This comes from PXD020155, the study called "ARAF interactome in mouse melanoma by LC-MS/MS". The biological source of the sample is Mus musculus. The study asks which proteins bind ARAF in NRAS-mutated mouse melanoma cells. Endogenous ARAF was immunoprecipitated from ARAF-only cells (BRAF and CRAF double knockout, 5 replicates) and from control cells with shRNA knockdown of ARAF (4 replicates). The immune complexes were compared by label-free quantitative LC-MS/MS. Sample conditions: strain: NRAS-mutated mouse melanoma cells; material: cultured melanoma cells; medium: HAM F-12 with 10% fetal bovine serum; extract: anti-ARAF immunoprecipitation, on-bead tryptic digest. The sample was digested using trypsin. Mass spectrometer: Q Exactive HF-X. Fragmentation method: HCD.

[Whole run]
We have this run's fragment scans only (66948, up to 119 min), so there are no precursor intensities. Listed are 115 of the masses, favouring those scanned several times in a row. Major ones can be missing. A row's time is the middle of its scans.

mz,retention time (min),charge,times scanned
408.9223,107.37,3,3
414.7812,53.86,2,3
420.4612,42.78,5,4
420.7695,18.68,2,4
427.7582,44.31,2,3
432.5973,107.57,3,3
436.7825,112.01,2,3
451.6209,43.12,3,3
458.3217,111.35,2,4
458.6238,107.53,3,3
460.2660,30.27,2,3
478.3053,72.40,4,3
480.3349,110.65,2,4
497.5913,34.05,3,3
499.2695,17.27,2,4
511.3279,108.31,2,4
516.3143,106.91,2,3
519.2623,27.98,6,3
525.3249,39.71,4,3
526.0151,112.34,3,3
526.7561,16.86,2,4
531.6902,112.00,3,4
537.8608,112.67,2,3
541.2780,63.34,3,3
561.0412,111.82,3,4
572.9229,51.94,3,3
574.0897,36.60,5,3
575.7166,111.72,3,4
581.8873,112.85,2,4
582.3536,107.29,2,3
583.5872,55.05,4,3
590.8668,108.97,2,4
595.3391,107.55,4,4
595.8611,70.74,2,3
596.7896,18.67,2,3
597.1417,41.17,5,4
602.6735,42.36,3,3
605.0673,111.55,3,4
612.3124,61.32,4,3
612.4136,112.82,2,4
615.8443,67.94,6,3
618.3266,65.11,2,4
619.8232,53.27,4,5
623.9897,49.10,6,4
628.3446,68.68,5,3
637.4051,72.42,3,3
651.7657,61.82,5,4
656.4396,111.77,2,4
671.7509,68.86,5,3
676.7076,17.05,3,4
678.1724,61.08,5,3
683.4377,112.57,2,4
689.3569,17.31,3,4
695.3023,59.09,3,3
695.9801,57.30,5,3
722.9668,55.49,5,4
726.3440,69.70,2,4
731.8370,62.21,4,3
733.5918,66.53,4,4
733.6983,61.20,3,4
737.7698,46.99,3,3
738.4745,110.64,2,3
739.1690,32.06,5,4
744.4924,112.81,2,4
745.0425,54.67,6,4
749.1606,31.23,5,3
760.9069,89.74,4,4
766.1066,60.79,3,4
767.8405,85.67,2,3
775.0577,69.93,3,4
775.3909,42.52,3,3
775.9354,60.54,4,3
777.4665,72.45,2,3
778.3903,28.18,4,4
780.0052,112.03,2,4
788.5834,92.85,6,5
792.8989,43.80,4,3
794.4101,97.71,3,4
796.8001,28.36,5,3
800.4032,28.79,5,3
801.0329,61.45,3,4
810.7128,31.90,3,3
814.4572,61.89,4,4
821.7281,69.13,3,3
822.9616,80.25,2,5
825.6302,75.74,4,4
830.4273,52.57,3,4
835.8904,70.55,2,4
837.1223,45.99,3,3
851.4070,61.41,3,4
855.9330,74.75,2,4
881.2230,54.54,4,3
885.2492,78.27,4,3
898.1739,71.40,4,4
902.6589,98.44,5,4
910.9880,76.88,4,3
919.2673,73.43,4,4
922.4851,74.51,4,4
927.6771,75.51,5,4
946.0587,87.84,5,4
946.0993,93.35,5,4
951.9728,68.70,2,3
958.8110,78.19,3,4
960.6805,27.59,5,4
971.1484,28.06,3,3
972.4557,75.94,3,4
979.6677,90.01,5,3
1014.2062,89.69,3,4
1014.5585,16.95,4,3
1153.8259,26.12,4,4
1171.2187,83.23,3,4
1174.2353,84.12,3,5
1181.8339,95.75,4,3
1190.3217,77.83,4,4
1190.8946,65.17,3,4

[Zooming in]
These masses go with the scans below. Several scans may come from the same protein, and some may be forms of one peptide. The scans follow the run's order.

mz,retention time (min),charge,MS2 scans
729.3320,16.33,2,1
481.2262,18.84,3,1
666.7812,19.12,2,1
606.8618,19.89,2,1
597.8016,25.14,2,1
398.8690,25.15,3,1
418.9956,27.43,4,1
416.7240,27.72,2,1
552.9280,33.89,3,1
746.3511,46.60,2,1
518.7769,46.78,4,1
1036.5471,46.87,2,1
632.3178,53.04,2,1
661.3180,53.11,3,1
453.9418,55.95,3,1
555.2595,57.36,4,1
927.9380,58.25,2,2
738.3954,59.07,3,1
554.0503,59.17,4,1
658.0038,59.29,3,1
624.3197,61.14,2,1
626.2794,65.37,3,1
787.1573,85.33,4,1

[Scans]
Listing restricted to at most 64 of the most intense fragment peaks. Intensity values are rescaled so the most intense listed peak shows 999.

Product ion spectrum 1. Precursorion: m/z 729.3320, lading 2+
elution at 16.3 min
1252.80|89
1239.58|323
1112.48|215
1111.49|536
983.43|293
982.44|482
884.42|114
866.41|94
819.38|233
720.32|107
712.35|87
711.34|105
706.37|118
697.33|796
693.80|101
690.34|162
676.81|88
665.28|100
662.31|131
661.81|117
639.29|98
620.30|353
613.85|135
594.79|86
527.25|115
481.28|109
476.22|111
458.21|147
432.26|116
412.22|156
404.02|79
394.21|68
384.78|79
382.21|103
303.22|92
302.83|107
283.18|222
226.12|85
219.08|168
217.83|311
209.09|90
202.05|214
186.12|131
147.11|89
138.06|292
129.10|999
Ion assignments: y1-H2O 129.10; y1 147.11; b2 219.08; b3-CH4SO 283.18; y2 303.22; b4-CH4SO 412.22; y3 432.26; b4-H2O 458.21; b4 476.22; y9²⁺ 620.30; b5 639.29; y5 690.34; precursor-CH4SO²⁺ 697.33; precursor-H2O²⁺ 720.32; y6 819.38; y7 982.44; y8 1111.49; y9 1239.58
ID: AM(+15.99)KEYEEEERK
Estimated confidence: very high
Lower-ranked matches: none found
Source protein: Hsp90 co-chaperone Cdc37 (Cdc37, Q61081)

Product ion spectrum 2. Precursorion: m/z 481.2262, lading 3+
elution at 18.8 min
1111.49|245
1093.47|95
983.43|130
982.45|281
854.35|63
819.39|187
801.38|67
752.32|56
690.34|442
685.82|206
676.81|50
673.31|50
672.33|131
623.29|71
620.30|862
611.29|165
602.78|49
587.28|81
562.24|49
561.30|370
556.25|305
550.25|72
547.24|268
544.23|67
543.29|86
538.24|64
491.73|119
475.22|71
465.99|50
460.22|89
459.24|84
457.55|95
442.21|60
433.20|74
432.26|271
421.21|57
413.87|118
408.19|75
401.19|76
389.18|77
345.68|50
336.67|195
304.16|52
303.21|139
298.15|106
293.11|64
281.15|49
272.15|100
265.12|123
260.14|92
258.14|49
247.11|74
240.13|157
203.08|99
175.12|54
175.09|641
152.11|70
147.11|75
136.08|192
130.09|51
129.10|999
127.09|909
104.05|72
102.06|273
Against scan 1, the neutral mass is about 15.99 Da lighter. The peaks in common include that scan's y1, y2, y3, y5, y6, y7, y8 and y9²⁺. Moved by the same mass: that scan's b2 to 203.08, b4 to 460.22, b5 to 623.29.
Ion assignments: immonium E 102.06; immonium M 104.05; y1-H2O 129.10; y1-NH3 130.09; immonium Y 136.08; y1 147.11; y2²⁺ 152.11; a2 175.09; b2 203.08; internal KE-H2O 240.13; internal KE 258.14; internal MK 260.14; internal EY-CO 265.12; y4-H2O²⁺ 272.15; y4²⁺ 281.15; internal EY 293.11; y2 303.21; y5-H2O²⁺ 336.67; y5²⁺ 345.68; internal MKE 389.18; y6-H2O²⁺ 401.19; y9³⁺ 413.87; internal KEY 421.21; y3 432.26; b4-H2O 442.21; y10³⁺ 457.55; b4 460.22; precursor-H2O³⁺ 475.22; y7²⁺ 491.73; y4-H2O 543.29; y8-H2O²⁺ 547.24; internal KEYE 550.25; y8²⁺ 556.25; y4 561.30; y9-H2O²⁺ 611.29; y9²⁺ 620.30; b5 623.29; y5-H2O 672.33; y5-NH3 673.31; y10-H2O²⁺ 676.81; y10²⁺ 685.82; y5 690.34; b6 752.32; y6-H2O 801.38; y6 819.39; y7 982.45; y8-H2O 1093.47; y8 1111.49
ID: AMKEYEEEERK
Estimated confidence: very high
Lower-ranked matches: none found
Source protein: Hsp90 co-chaperone Cdc37 (Cdc37, Q61081)

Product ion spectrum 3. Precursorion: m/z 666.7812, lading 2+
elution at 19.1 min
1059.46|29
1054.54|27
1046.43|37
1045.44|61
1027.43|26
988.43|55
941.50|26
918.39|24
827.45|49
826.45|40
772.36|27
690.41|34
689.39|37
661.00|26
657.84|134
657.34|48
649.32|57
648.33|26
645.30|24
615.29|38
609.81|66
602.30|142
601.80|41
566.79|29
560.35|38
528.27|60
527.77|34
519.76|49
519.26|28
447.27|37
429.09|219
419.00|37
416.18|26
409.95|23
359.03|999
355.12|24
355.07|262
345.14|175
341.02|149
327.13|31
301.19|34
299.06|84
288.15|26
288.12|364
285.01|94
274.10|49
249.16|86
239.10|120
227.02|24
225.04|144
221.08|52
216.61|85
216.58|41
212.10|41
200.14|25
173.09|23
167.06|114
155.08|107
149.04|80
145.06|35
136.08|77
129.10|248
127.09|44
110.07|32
Ion assignments: b2 145.06; b3 274.10; y3 288.12; b4-H2O 327.13; b4 345.14; y5 416.18; b10 988.43; b11-H2O 1027.43; b11 1045.44; y11 1059.46
ID: SGEAKEGEEAGPGD
Estimated confidence: moderate
Lower-ranked matches: none found
Source protein: Hsp90 co-chaperone Cdc37 (Cdc37, Q61081), if the peptide is right

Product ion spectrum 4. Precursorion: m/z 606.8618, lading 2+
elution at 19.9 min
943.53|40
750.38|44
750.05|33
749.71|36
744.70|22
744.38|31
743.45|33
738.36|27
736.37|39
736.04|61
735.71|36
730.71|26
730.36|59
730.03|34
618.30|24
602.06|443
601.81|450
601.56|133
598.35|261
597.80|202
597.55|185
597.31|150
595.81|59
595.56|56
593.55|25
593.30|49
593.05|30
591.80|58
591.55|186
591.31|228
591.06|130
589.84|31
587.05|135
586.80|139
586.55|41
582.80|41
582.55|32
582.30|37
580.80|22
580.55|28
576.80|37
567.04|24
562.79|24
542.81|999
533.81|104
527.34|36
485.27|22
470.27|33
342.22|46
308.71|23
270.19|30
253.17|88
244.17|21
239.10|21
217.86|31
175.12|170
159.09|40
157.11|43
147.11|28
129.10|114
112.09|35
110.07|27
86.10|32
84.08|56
Ion assignments: immonium K-NH3 84.08; immonium L/I 86.10; immonium R-NH3 112.09; y1-H2O 129.10; y1 147.11; b2-NH3 253.17; b2 270.19; b4 470.27; b9²⁺ 533.81; precursor-NH3²⁺ 598.35; y6 743.45; y8 943.53
ID: LRAEAQQLRK
Estimated confidence: high
Lower-ranked matches: none found
Source protein: Hsp90 co-chaperone Cdc37 (Cdc37, Q61081)

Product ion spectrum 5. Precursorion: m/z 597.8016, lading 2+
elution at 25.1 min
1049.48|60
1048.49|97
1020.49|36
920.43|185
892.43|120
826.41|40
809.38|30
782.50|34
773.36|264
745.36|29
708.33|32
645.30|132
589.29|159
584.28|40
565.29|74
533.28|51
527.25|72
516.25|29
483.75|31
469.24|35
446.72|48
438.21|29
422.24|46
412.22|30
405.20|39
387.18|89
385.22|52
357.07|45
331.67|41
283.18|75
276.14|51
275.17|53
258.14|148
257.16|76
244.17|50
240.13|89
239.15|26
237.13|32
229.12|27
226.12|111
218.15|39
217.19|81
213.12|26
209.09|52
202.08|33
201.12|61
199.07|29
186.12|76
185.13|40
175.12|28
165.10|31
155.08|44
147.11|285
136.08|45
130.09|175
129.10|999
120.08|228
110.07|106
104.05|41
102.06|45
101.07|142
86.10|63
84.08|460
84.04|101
Ion assignments: immonium E-H2O 84.04; immonium K-NH3 84.08; immonium Q 101.07; immonium E 102.06; immonium M 104.05; immonium F 120.08; y1-H2O 129.10; y1-NH3 130.09; y1 147.11; a2 201.12; b2 229.12; y2-H2O 257.16; y2-NH3 258.14; y2 275.17; b3 385.22; b6²⁺ 387.18; y3 422.24; y7²⁺ 483.75; b4 516.25; y4-NH3 533.28; precursor-NH3²⁺ 589.29; b5 645.30; a6 745.36; b6 773.36; a7 892.43; b7 920.43; a8 1020.49; b8 1048.49
ID: VERMEQFQK
Estimated confidence: very high
Lower-ranked matches: none found
Source protein: Hsp90 co-chaperone Cdc37 (Cdc37, Q61081)

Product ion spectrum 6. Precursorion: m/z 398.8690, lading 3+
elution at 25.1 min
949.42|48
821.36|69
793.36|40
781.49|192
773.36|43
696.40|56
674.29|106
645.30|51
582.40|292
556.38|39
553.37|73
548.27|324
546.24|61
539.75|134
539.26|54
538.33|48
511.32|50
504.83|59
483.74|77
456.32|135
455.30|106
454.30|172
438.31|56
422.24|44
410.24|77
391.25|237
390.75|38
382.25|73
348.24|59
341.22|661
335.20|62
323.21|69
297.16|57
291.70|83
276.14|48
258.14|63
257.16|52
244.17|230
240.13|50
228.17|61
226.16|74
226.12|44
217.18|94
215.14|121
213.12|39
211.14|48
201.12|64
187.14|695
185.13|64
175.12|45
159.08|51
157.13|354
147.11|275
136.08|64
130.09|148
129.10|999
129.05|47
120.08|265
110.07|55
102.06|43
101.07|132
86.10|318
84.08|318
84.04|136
The same neutral mass as scan 5, at another charge and at about the same time. Recurring here: that scan's b5, b6, y1, y3 and y7²⁺.
Ion assignments: immonium E-H2O 84.04; immonium K-NH3 84.08; immonium Q 101.07; immonium E 102.06; immonium F 120.08; y1-H2O 129.10; y1-NH3 130.09; y1 147.11; a2 201.12; y2-H2O 257.16; y2-NH3 258.14; y3 422.24; y7²⁺ 483.74; y8-H2O²⁺ 539.26; y8-NH3²⁺ 539.75; y8²⁺ 548.27; b5 645.30; b6 773.36; y6-NH3 793.36
ID: VERMEQFQK
Estimated confidence: very high
Lower-ranked matches: none found
Source protein: Hsp90 co-chaperone Cdc37 (Cdc37, Q61081)
Likely interfering peptide: TLKLPPK, charge 2, m/z 398.77; its peaks: b2 215.14; y2 244.17; y3 341.22; y4 454.30; b4 456.32; b5 553.37; y5 582.40

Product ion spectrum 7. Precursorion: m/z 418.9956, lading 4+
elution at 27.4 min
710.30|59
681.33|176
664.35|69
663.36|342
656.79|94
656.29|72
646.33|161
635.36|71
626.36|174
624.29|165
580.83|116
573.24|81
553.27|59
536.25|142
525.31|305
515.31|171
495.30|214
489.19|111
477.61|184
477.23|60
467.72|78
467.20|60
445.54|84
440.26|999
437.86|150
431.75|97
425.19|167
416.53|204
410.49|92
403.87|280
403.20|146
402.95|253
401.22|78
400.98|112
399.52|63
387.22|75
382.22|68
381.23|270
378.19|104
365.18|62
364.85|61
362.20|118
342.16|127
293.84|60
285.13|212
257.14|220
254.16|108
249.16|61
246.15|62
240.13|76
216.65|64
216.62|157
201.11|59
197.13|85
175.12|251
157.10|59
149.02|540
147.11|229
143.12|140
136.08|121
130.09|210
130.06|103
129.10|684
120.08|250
Ion assignments: y1 175.12; y3²⁺ 201.11; b4-NH3²⁺ 240.13; y7³⁺ 293.84; b3-H2O 381.23; b10³⁺ 382.22; y3 401.22; y7-NH3²⁺ 431.75; y7²⁺ 440.26; y12³⁺ 477.61; internal LRPQ 495.30; y13³⁺ 515.31; y9²⁺ 525.31; y10-NH3²⁺ 580.83; y5 626.36; b6-H2O 663.36
ID: ELRPQGLPRPKPER
Estimated confidence: very high
Lower-ranked matches: none found
Source protein: a variant or close relative of Zinc finger protein 593 (Znf593, Q9DB42)

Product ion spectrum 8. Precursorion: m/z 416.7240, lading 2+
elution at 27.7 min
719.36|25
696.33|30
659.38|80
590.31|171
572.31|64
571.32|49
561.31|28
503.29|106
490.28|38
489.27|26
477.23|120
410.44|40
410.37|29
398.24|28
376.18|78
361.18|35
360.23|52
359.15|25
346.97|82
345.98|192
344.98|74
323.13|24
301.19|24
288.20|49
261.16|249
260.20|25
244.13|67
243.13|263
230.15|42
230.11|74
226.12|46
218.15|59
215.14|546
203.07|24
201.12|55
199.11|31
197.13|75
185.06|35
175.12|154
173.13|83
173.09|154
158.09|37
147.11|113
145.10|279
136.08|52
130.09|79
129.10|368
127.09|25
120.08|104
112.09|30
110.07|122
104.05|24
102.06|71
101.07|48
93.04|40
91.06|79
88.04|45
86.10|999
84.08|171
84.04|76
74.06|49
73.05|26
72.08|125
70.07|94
Ion assignments: immonium T 74.06; immonium E-H2O 84.04; immonium K-NH3 84.08; immonium L/I 86.10; immonium D 88.04; immonium E 102.06; y1-H2O 129.10; y1-NH3 130.09; y1 147.11; a2 215.14; y4-H2O²⁺ 230.11; b2 243.13; y2-NH3 244.13; y2 261.16; y3-NH3 359.15; y3 376.18; y4 477.23; y5 590.31; y6 719.36
ID: LEITDNK
Estimated confidence: very high
Lower-ranked matches: none found
Source protein: Serine/threonine-protein kinase PRP4 homolog (Prp4k, Q61136)

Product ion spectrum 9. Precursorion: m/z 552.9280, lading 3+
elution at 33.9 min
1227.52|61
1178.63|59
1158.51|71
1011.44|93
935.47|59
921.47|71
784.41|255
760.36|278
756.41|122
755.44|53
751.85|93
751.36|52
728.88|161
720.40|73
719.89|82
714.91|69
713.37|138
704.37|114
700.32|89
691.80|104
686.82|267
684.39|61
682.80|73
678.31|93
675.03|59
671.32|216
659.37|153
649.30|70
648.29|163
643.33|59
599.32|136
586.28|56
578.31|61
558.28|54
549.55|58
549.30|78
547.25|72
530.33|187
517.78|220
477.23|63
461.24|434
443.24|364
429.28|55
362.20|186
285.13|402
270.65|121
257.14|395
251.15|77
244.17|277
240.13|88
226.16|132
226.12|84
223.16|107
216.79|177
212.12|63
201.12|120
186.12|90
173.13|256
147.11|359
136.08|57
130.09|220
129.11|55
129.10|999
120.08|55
Ion assignments: immonium F 120.08; y1-H2O 129.10; immonium R 129.11; y1-NH3 130.09; y1 147.11; a2 257.14; b2 285.13; y3 362.20; y4 477.23; precursor-NH3³⁺ 547.25; b5 586.28; b10²⁺ 648.29; y10-H2O²⁺ 649.30; y11-NH3²⁺ 678.31; b11-H2O²⁺ 682.80; y11²⁺ 686.82; b11²⁺ 691.80; y12-H2O²⁺ 751.36; y12-NH3²⁺ 751.85; y12²⁺ 760.36
ID: HFGMLHRWDDSQK
Estimated confidence: very high
Lower-ranked matches: none found
Source protein: Hsp90 co-chaperone Cdc37 (Cdc37, Q61081)
Likely interfering peptide: RTGQPMIHIYLDKETGKPK, charge 4, m/z 553.80; its peaks: y2 244.17; y4 429.28; b4 443.24; y5 530.33; y6 659.37; b7 784.41; b8 921.47

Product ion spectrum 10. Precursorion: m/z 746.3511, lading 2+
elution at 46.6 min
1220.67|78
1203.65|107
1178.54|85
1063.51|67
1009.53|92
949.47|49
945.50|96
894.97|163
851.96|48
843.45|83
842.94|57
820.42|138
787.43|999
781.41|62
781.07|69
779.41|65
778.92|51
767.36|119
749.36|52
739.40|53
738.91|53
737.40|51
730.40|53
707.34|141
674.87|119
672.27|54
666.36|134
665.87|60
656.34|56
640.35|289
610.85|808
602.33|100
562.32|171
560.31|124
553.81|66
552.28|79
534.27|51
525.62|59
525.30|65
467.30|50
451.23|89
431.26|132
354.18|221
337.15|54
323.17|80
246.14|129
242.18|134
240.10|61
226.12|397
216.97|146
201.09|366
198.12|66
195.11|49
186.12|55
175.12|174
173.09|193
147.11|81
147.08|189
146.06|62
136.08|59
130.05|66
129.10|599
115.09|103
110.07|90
Ion assignments: y1-NH3 130.05; y1 147.08; a2 173.09; b2 201.09; y2 246.14; y6²⁺ 354.18; y4 431.26; y5 560.31; b6 672.27; y6 707.34; b7-H2O 767.36; y7 820.42; y8 949.47; y9 1063.51; y10 1178.54
ID: AELDNELM(+15.99)EGKVQ
Estimated confidence: very high
Lower-ranked matches: none found
Source protein: Serine/threonine-protein kinase PRP4 homolog (Prp4k, Q61136)

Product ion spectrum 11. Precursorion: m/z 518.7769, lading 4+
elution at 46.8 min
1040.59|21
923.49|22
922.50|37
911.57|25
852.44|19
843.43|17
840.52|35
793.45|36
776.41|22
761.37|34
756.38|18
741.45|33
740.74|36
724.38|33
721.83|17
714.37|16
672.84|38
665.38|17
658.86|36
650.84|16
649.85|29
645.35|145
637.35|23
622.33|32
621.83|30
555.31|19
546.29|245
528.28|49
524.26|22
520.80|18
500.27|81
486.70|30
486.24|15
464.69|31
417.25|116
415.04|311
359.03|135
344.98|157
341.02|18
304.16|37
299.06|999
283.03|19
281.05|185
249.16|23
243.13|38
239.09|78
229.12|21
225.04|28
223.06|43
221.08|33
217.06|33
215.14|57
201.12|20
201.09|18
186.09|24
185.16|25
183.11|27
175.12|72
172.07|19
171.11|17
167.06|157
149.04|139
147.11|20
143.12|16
Ion assignments: y1 175.12; y2 304.16; y3 417.25; internal KELE 500.27; b9²⁺ 520.80; y4-H2O 528.28; y4 546.29; b10-H2O²⁺ 555.31; b11²⁺ 621.83; b11²⁺ iso1 622.33; y5 645.35; b13²⁺ 714.37; b6 741.45; y6-NH3 756.38; b7 840.52; b8 911.57; b9 1040.59
ID: KLKELEVAESDGQVELER
Estimated confidence: very high
Lower-ranked matches: none found
Source protein: Hsp90 co-chaperone Cdc37 (Cdc37, Q61081)

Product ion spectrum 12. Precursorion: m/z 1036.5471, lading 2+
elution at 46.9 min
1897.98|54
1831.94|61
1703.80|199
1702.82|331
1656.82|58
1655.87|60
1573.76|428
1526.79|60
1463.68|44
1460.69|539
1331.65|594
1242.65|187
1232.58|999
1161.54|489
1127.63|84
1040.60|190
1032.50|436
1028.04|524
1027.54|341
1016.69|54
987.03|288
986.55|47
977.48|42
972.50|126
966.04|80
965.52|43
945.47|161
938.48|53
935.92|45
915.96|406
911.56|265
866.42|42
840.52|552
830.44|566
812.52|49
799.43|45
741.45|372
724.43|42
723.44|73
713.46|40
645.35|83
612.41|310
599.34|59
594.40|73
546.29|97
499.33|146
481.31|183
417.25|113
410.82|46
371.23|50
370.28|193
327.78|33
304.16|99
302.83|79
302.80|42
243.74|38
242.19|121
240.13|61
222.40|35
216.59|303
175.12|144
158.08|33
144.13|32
Same neutral mass as scan 11, at another charge and at about the same time. Shared peaks include that scan's b7, b8, b9, y1, y2, y3, y4 and y5.
Ion assignments: y1 175.12; b2 242.19; y2 304.16; b3 370.28; internal LKE 371.23; y3 417.25; b4-H2O 481.31; b4 499.33; y4 546.29; b5-H2O 594.40; b5 612.41; y5 645.35; a6 713.46; b6-H2O 723.44; b6-NH3 724.43; b6 741.45; a7 812.52; y7 830.44; b7 840.52; b8 911.56; y16²⁺ 915.96; y8 945.47; y17²⁺ 972.50; precursor-H2O²⁺ 1027.54; precursor-NH3²⁺ 1028.04; y9 1032.50; b9 1040.60; b10 1127.63; y10 1161.54; y11 1232.58; b11 1242.65; y12 1331.65; y13 1460.69; b14 1526.79; y14 1573.76; b15 1655.87; y15 1702.82; b17 1897.98
ID: KLKELEVAESDGQVELER
Estimated confidence: very high
Lower-ranked matches: none found
Source protein: Hsp90 co-chaperone Cdc37 (Cdc37, Q61081)

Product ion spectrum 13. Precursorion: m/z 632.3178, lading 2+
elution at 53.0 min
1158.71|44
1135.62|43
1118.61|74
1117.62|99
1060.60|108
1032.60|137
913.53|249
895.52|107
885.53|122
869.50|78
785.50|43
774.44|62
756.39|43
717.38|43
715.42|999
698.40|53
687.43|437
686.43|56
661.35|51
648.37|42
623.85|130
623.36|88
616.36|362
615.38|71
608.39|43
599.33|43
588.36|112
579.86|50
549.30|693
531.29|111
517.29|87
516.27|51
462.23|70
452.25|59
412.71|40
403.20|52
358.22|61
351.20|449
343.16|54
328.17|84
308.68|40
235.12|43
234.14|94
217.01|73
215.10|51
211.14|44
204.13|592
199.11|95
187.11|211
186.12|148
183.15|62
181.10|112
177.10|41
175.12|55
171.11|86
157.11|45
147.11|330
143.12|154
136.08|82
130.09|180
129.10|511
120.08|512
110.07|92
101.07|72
Ion assignments: immonium Q 101.07; y1-H2O 129.10; y1-NH3 130.09; y1 147.11; a2 187.11; b2 215.10; y2 234.14; b3 343.16; y5-NH3 516.27; y6 661.35; y7 774.44
ID: DVQM(+15.99)LQDAISK
Estimated confidence: high
Lower-ranked matches: none found
Source protein: Hsp90 co-chaperone Cdc37 (Cdc37, Q61081)
Likely interfering peptide: RFVNVVPTFGK, charge 2, m/z 632.36; its peaks: y2 204.13; y3 351.20; y4 452.25; b4 517.29; y5 549.30; b5 616.36; y6 648.37; b6 715.42; b8 913.53; b9 1060.60; b10 1117.62

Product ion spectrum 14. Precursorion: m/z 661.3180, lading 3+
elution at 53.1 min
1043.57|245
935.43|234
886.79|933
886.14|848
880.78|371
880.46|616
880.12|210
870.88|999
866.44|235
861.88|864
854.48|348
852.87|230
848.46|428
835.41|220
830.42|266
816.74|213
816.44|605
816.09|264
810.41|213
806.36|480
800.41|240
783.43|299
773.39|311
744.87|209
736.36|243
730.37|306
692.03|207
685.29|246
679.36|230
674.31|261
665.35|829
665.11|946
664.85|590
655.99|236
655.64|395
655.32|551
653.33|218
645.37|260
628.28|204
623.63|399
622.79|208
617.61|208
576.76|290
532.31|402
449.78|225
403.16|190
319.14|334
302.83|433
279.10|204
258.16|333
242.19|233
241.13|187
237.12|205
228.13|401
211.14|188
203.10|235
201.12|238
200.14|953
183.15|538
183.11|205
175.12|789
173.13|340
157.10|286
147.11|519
Ion assignments: none
ID: unidentified

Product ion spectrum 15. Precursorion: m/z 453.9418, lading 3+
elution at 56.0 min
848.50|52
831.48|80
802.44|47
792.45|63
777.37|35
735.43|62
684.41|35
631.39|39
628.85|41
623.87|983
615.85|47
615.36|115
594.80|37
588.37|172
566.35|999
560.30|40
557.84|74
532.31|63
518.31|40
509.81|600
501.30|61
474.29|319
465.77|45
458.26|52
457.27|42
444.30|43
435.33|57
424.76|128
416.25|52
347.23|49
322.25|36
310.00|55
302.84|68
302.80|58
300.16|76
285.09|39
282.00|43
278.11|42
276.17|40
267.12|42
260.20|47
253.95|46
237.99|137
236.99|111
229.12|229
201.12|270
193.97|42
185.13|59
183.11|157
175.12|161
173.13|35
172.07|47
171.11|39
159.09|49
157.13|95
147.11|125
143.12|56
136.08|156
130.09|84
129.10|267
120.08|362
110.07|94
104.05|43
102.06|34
Ion assignments: immonium E 102.06; immonium F 120.08; internal AV-CO 143.12; internal LA-CO 157.13; internal AV 171.11; y1 175.12; internal LA 185.13; a2 201.12; b2 229.12; internal FK 276.17; internal DLA 300.16; y6-NH3²⁺ 416.25; y6²⁺ 424.76; y3 444.30; y7²⁺ 474.29; y8-NH3²⁺ 501.30; y8²⁺ 509.81; y9-NH3²⁺ 557.84; y9²⁺ 566.35; y10²⁺ 623.87; y6-NH3 831.48; y6 848.50
ID: LDLAVFKERLR
Estimated confidence: very high
Lower-ranked matches: none found
Source protein: Isoform 3 of 2-oxoglutarate dehydrogenase complex component E1 (Ogdh, Q60597-3)

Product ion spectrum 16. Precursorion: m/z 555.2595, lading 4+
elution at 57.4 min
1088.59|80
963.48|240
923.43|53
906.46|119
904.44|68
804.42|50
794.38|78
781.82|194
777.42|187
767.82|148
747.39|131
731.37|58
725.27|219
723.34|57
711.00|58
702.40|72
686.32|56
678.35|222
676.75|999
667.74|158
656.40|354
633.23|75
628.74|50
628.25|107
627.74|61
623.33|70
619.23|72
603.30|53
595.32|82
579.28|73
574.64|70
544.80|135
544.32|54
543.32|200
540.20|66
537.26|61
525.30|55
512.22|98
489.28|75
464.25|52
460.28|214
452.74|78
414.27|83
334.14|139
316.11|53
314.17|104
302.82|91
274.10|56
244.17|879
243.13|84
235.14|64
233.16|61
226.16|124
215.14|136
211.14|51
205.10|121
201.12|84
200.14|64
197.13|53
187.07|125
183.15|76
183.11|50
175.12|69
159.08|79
Ion assignments: internal GE-CO 159.08; internal PL-CO 183.15; internal GE 187.07; internal VP 197.13; internal AK 200.14; internal PL 211.14; internal LE-CO 215.14; y2-H2O 226.16; internal LE 243.13; y2 244.17; b3 274.10; internal LEA 314.17; internal EGE 316.11; y4 414.27; y5-H2O 525.30; y5 543.32; y6 656.40; b14-H2O²⁺ 667.74; b14²⁺ 676.75; y21³⁺ 711.00; b15²⁺ 725.27; b16²⁺ 781.82
ID: SGEAKEGEEAGPGDPLLEAVPK + a calcium ion in place of two protons (+37.947 Da) (site open)
Estimated confidence: low
Lower-ranked matches: none found
Source protein: Hsp90 co-chaperone Cdc37 (Cdc37, Q61081), if the peptide is right

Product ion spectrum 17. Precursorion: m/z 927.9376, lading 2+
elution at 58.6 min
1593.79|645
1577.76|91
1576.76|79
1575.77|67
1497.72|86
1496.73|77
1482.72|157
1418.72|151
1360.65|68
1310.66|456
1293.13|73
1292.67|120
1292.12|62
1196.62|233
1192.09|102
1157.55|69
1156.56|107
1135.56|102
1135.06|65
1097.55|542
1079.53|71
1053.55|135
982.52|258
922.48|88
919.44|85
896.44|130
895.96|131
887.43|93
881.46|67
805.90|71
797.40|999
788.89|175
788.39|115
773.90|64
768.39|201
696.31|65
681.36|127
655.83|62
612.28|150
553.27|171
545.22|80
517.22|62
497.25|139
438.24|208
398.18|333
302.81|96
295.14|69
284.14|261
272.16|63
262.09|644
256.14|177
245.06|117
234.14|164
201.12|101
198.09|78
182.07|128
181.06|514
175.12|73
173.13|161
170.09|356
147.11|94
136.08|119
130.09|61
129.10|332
Ion assignments: y1-H2O 129.10; y1-NH3 130.09; y1 147.11; internal LS-CO 173.13; b2-CH4SO 198.09; internal LS 201.12; y2 234.14; b2-NH3 245.06; internal PW-CO 256.14; b2 262.09; internal PW 284.14; b3-CH4SO 295.14; internal PWN 398.18; y4 438.24; internal PWNV 497.25; a4 517.22; b4 545.22; y5 553.27; internal PWNVD 612.28; y12²⁺ 655.83; y6 681.36; y7 768.39; y14-H2O²⁺ 788.39; y14-NH3²⁺ 788.89; y14²⁺ 797.40; y9 982.52; y10-H2O 1079.53; y10 1097.55; y11 1196.62; y12 1310.66; y13 1496.73; y13 iso1 1497.72; y14-H2O 1575.77; y14-NH3 1576.76; y14-NH3 iso1 1577.76; y14 1593.79
ID: NM(+15.99)PWNVDTLSKDGFSK
Estimated confidence: very high
Lower-ranked matches: none found
Source protein: Hsp90 co-chaperone Cdc37 (Cdc37, Q61081)

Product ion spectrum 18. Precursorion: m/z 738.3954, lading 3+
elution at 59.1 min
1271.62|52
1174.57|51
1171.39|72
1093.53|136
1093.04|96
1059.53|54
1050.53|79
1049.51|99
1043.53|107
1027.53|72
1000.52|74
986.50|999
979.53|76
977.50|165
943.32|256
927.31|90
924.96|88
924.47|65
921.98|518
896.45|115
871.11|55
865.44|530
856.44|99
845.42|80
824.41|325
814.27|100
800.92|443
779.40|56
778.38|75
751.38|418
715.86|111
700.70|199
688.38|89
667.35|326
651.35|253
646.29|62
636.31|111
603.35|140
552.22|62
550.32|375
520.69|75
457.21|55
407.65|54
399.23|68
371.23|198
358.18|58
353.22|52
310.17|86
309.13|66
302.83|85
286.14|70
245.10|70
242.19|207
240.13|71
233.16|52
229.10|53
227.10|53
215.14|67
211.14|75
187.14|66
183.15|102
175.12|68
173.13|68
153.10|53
Ion assignments: y1 175.12; b2 242.19; b3-H2O 353.22; b3 371.23; y9²⁺ 550.32; y11²⁺ 651.35; y18³⁺ 700.70; y12²⁺ 715.86; y13²⁺ 751.38; y14²⁺ 800.92; y15-H2O²⁺ 856.44; y15²⁺ 865.44; y16²⁺ 921.98; y17-H2O²⁺ 977.50; y17²⁺ 986.50
ID: LKELEVAESDGQVELERLR
Estimated confidence: very high
Lower-ranked matches: none found
Source protein: Hsp90 co-chaperone Cdc37 (Cdc37, Q61081)

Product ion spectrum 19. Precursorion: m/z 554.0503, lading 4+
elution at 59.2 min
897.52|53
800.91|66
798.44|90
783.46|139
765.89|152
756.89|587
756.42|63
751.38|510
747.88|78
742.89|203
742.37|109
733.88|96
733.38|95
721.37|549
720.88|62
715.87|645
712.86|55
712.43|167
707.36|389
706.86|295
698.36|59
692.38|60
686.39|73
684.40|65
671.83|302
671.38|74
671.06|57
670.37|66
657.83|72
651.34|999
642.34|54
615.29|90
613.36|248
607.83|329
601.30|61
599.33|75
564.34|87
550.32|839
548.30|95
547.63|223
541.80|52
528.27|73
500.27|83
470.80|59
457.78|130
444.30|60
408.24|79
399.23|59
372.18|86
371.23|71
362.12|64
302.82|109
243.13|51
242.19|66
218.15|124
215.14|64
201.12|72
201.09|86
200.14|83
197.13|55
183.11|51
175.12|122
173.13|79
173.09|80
Same neutral mass as scan 18, in a different charge state and at about the same time. Recurring here: scan 18's b2, b3, y1, y9²⁺, y11²⁺, y12²⁺ and y13²⁺.
Ion assignments: internal AE-CO 173.09; y1 175.12; internal AE 201.09; internal EL-CO 215.14; b2 242.19; internal EL 243.13; b3 371.23; internal ELE 372.18; y6²⁺ 408.24; y3 444.30; y7²⁺ 457.78; b9²⁺ 500.27; y9-NH3²⁺ 541.80; y9²⁺ 550.32; y10²⁺ 607.83; b5 613.36; y11-H2O²⁺ 642.34; y11²⁺ 651.34; y12-H2O²⁺ 706.86; y12-H2O²⁺ iso1 707.36; b6 712.43; y12²⁺ 715.87; y13²⁺ 751.38; b7 783.46; y6-NH3 798.44; y7-NH3 897.52
ID: LKELEVAESDGQVELERLR
Estimated confidence: very high
Lower-ranked matches: none found
Source protein: Hsp90 co-chaperone Cdc37 (Cdc37, Q61081)

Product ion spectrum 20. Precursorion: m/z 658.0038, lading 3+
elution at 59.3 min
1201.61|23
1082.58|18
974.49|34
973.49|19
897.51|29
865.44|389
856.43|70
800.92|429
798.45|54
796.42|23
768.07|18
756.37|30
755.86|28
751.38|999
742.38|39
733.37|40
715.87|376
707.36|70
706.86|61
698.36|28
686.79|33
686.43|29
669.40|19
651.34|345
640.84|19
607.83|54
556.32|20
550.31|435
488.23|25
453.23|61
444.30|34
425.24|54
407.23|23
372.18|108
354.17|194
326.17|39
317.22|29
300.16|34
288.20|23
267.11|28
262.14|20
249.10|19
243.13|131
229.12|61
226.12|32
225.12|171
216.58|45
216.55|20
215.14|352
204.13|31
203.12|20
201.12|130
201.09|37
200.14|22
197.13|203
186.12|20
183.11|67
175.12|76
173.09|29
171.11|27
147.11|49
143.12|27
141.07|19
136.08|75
Relative to scan 18, the neutral mass is about 241.17 Da lighter. The peaks in common include that scan's y1, y9²⁺, y11²⁺, y12²⁺, y13²⁺, y14²⁺ and y15²⁺.
Ion assignments: internal VA-CO 143.12; internal VA 171.11; internal AE-CO 173.09; y1 175.12; internal AE 201.09; internal EV-CO 201.12; a2 215.14; b2-H2O 225.12; internal EV 229.12; b2 243.13; y2 288.20; internal EVA 300.16; b3-H2O 354.17; b3 372.18; y3 444.30; b4-H2O 453.23; y9²⁺ 550.31; y4-NH3 556.32; y10²⁺ 607.83; y11²⁺ 651.34; y5-NH3 669.40; y5 686.43; y12-H2O²⁺ 706.86; y12-H2O²⁺ iso1 707.36; y12²⁺ 715.87; y13-H2O²⁺ 742.38; y13²⁺ 751.38; y6-NH3 798.45; y14²⁺ 800.92; y15-H2O²⁺ 856.43; y15²⁺ 865.44
ID: ELEVAESDGQVELERLR
Estimated confidence: very high
Lower-ranked matches: none found
Source protein: Hsp90 co-chaperone Cdc37 (Cdc37, Q61081)

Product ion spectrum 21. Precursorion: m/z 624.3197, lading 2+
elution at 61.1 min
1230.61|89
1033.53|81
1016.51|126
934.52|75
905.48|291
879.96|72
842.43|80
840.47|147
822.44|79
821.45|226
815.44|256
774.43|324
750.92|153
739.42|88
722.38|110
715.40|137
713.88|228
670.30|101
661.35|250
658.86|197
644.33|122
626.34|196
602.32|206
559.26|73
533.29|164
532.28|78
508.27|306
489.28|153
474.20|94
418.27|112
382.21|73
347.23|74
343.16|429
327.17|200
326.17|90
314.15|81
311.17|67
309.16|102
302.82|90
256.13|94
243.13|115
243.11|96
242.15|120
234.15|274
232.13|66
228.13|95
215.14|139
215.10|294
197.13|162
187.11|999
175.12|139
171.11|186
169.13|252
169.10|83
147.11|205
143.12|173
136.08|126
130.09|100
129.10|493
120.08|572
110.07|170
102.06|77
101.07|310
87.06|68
Against scan 13, this peptide measures about 16.00 Da lighter. The peaks in common include scan 13's b2, b3, y1, y2, y6 and y7.
Ion assignments: immonium Q 101.07; y1-H2O 129.10; y1-NH3 130.09; y1 147.11; a2 187.11; b2 215.10; y2 234.15; b3 343.16; y3 347.23; y4 418.27; b4 474.20; y9-H2O²⁺ 508.27; y5 533.29; y6-NH3 644.33; y6 661.35; y7 774.43; y8 905.48; y9-NH3 1016.51; y9 1033.53
ID: DVQMLQDAISK
Estimated confidence: very high
Lower-ranked matches: none found
Source protein: Hsp90 co-chaperone Cdc37 (Cdc37, Q61081)
Likely interfering peptide: VASSVPVENFTIHGGLSR, charge 3, m/z 624.00; its peaks: b2 171.11; y1 175.12; y5 489.28; y6 626.34; y7 739.42; y8 840.47

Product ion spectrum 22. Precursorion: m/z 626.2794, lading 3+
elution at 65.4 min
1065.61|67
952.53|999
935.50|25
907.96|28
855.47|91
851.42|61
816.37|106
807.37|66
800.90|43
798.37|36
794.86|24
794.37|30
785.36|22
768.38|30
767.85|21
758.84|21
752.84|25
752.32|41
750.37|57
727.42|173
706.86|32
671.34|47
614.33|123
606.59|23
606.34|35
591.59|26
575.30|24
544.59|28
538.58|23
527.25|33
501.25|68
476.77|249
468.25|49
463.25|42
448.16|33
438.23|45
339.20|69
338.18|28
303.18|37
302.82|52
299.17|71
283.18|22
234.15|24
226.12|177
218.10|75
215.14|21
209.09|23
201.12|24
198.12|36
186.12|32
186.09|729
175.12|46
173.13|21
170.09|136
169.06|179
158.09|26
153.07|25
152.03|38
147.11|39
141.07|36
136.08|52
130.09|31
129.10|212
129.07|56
Ion assignments: y1-H2O 129.10; y1-NH3 130.09; y1 147.11; a2 218.10; y2 234.15; y4 438.23; y14³⁺ 544.59; y13-H2O²⁺ 758.84; y13²⁺ 767.85; y14-H2O²⁺ 807.37; y14²⁺ 816.37
ID: NMPWNVDTLSKDGFSK + a calcium ion in place of two protons (+37.947 Da) (site open)
Estimated confidence: low
Lower-ranked matches: none found
Source protein: Hsp90 co-chaperone Cdc37 (Cdc37, Q61081), if the peptide is right

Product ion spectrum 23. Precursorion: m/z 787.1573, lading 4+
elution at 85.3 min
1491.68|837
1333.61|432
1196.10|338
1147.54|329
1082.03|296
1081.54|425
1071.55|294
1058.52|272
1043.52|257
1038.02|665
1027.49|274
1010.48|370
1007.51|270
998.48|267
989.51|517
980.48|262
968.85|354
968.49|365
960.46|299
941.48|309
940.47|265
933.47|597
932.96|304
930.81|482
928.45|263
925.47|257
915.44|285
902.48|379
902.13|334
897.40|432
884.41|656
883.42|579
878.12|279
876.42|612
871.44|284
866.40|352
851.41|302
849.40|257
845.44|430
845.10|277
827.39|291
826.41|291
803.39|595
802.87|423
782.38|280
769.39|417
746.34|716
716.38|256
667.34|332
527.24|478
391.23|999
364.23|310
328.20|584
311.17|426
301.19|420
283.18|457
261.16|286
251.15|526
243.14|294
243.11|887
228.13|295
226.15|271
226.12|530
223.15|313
Ion assignments: b4 243.11; internal ATK-H2O 283.18; internal ATK 301.19; y3 391.23; y5 667.34; y13²⁺ 746.34; y6 782.38; y14²⁺ 802.87; y23³⁺ 845.10; y15²⁺ 876.42; y24³⁺ 878.12; y7 897.40; y26³⁺ 930.81; y16²⁺ 932.96; y17-H2O²⁺ 980.48; y17²⁺ 989.51; y8 1010.48; y18²⁺ 1038.02; y19²⁺ 1081.54; y9 1147.54; y21²⁺ 1196.10; y11 1333.61; y13 1491.68
ID: GGGALSAVAATKSPIIFIGTGEHIDDFEPFK
Estimated confidence: very high
Lower-ranked matches: none found
Source protein: Signal recognition particle subunit SRP54 (Srp54, P14576)

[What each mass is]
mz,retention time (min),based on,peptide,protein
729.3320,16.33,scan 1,AM(+15.99)KEYEEEERK,Cdc37
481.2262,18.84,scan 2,AMKEYEEEERK,Cdc37
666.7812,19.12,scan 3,SGEAKEGEEAGPGD (uncertain),"Cdc37, if the peptide is right"
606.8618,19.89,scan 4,LRAEAQQLRK,Cdc37
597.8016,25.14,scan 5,VERMEQFQK,Cdc37
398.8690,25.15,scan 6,VERMEQFQK,Cdc37
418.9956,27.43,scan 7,ELRPQGLPRPKPER,a variant or close relative of Znf593
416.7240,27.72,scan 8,LEITDNK,Prp4k
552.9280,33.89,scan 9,HFGMLHRWDDSQK,Cdc37
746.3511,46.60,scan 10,AELDNELM(+15.99)EGKVQ,Prp4k
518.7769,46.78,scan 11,KLKELEVAESDGQVELER,Cdc37
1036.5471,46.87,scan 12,KLKELEVAESDGQVELER,Cdc37
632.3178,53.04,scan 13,DVQM(+15.99)LQDAISK,Cdc37
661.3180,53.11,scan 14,unlabelled,-
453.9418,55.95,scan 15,LDLAVFKERLR,Ogdh
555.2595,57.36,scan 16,"SGEAKEGEEAGPGDPLLEAVPK plus a calcium ion in place of two protons (+37.947 Da), site not determined (only a guess)","Cdc37, if the peptide is right"
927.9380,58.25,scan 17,NM(+15.99)PWNVDTLSKDGFSK,Cdc37
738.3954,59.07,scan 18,LKELEVAESDGQVELERLR,Cdc37
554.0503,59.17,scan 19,LKELEVAESDGQVELERLR,Cdc37
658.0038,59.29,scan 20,ELEVAESDGQVELERLR,Cdc37
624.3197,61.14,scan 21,DVQMLQDAISK,Cdc37
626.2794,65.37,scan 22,"NMPWNVDTLSKDGFSK and a calcium ion in place of two protons (+37.947 Da), position not fixed by the fragments (only a guess)","Cdc37, if the peptide is right"
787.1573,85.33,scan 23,GGGALSAVAATKSPIIFIGTGEHIDDFEPFK,Srp54

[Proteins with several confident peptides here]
- Scans 1, 2, 4, 5, 6, 9, 11, 12, 13, 17, 18, 19, 20 and 21: 9 peptides of Hsp90 co-chaperone Cdc37 (Cdc37, Q61081). These scans cover residues 37-45, 67-94, 112-127, 162-174, 275-285 and 314-324 of its 379 residues. Scans 3, 16 and 22 may belong here too.
- Scans 8 and 10: 2 peptides of Serine/threonine-protein kinase PRP4 homolog (Prp4k, Q61136). These scans cover residues 119-131 and 172-178 of its 1007 residues.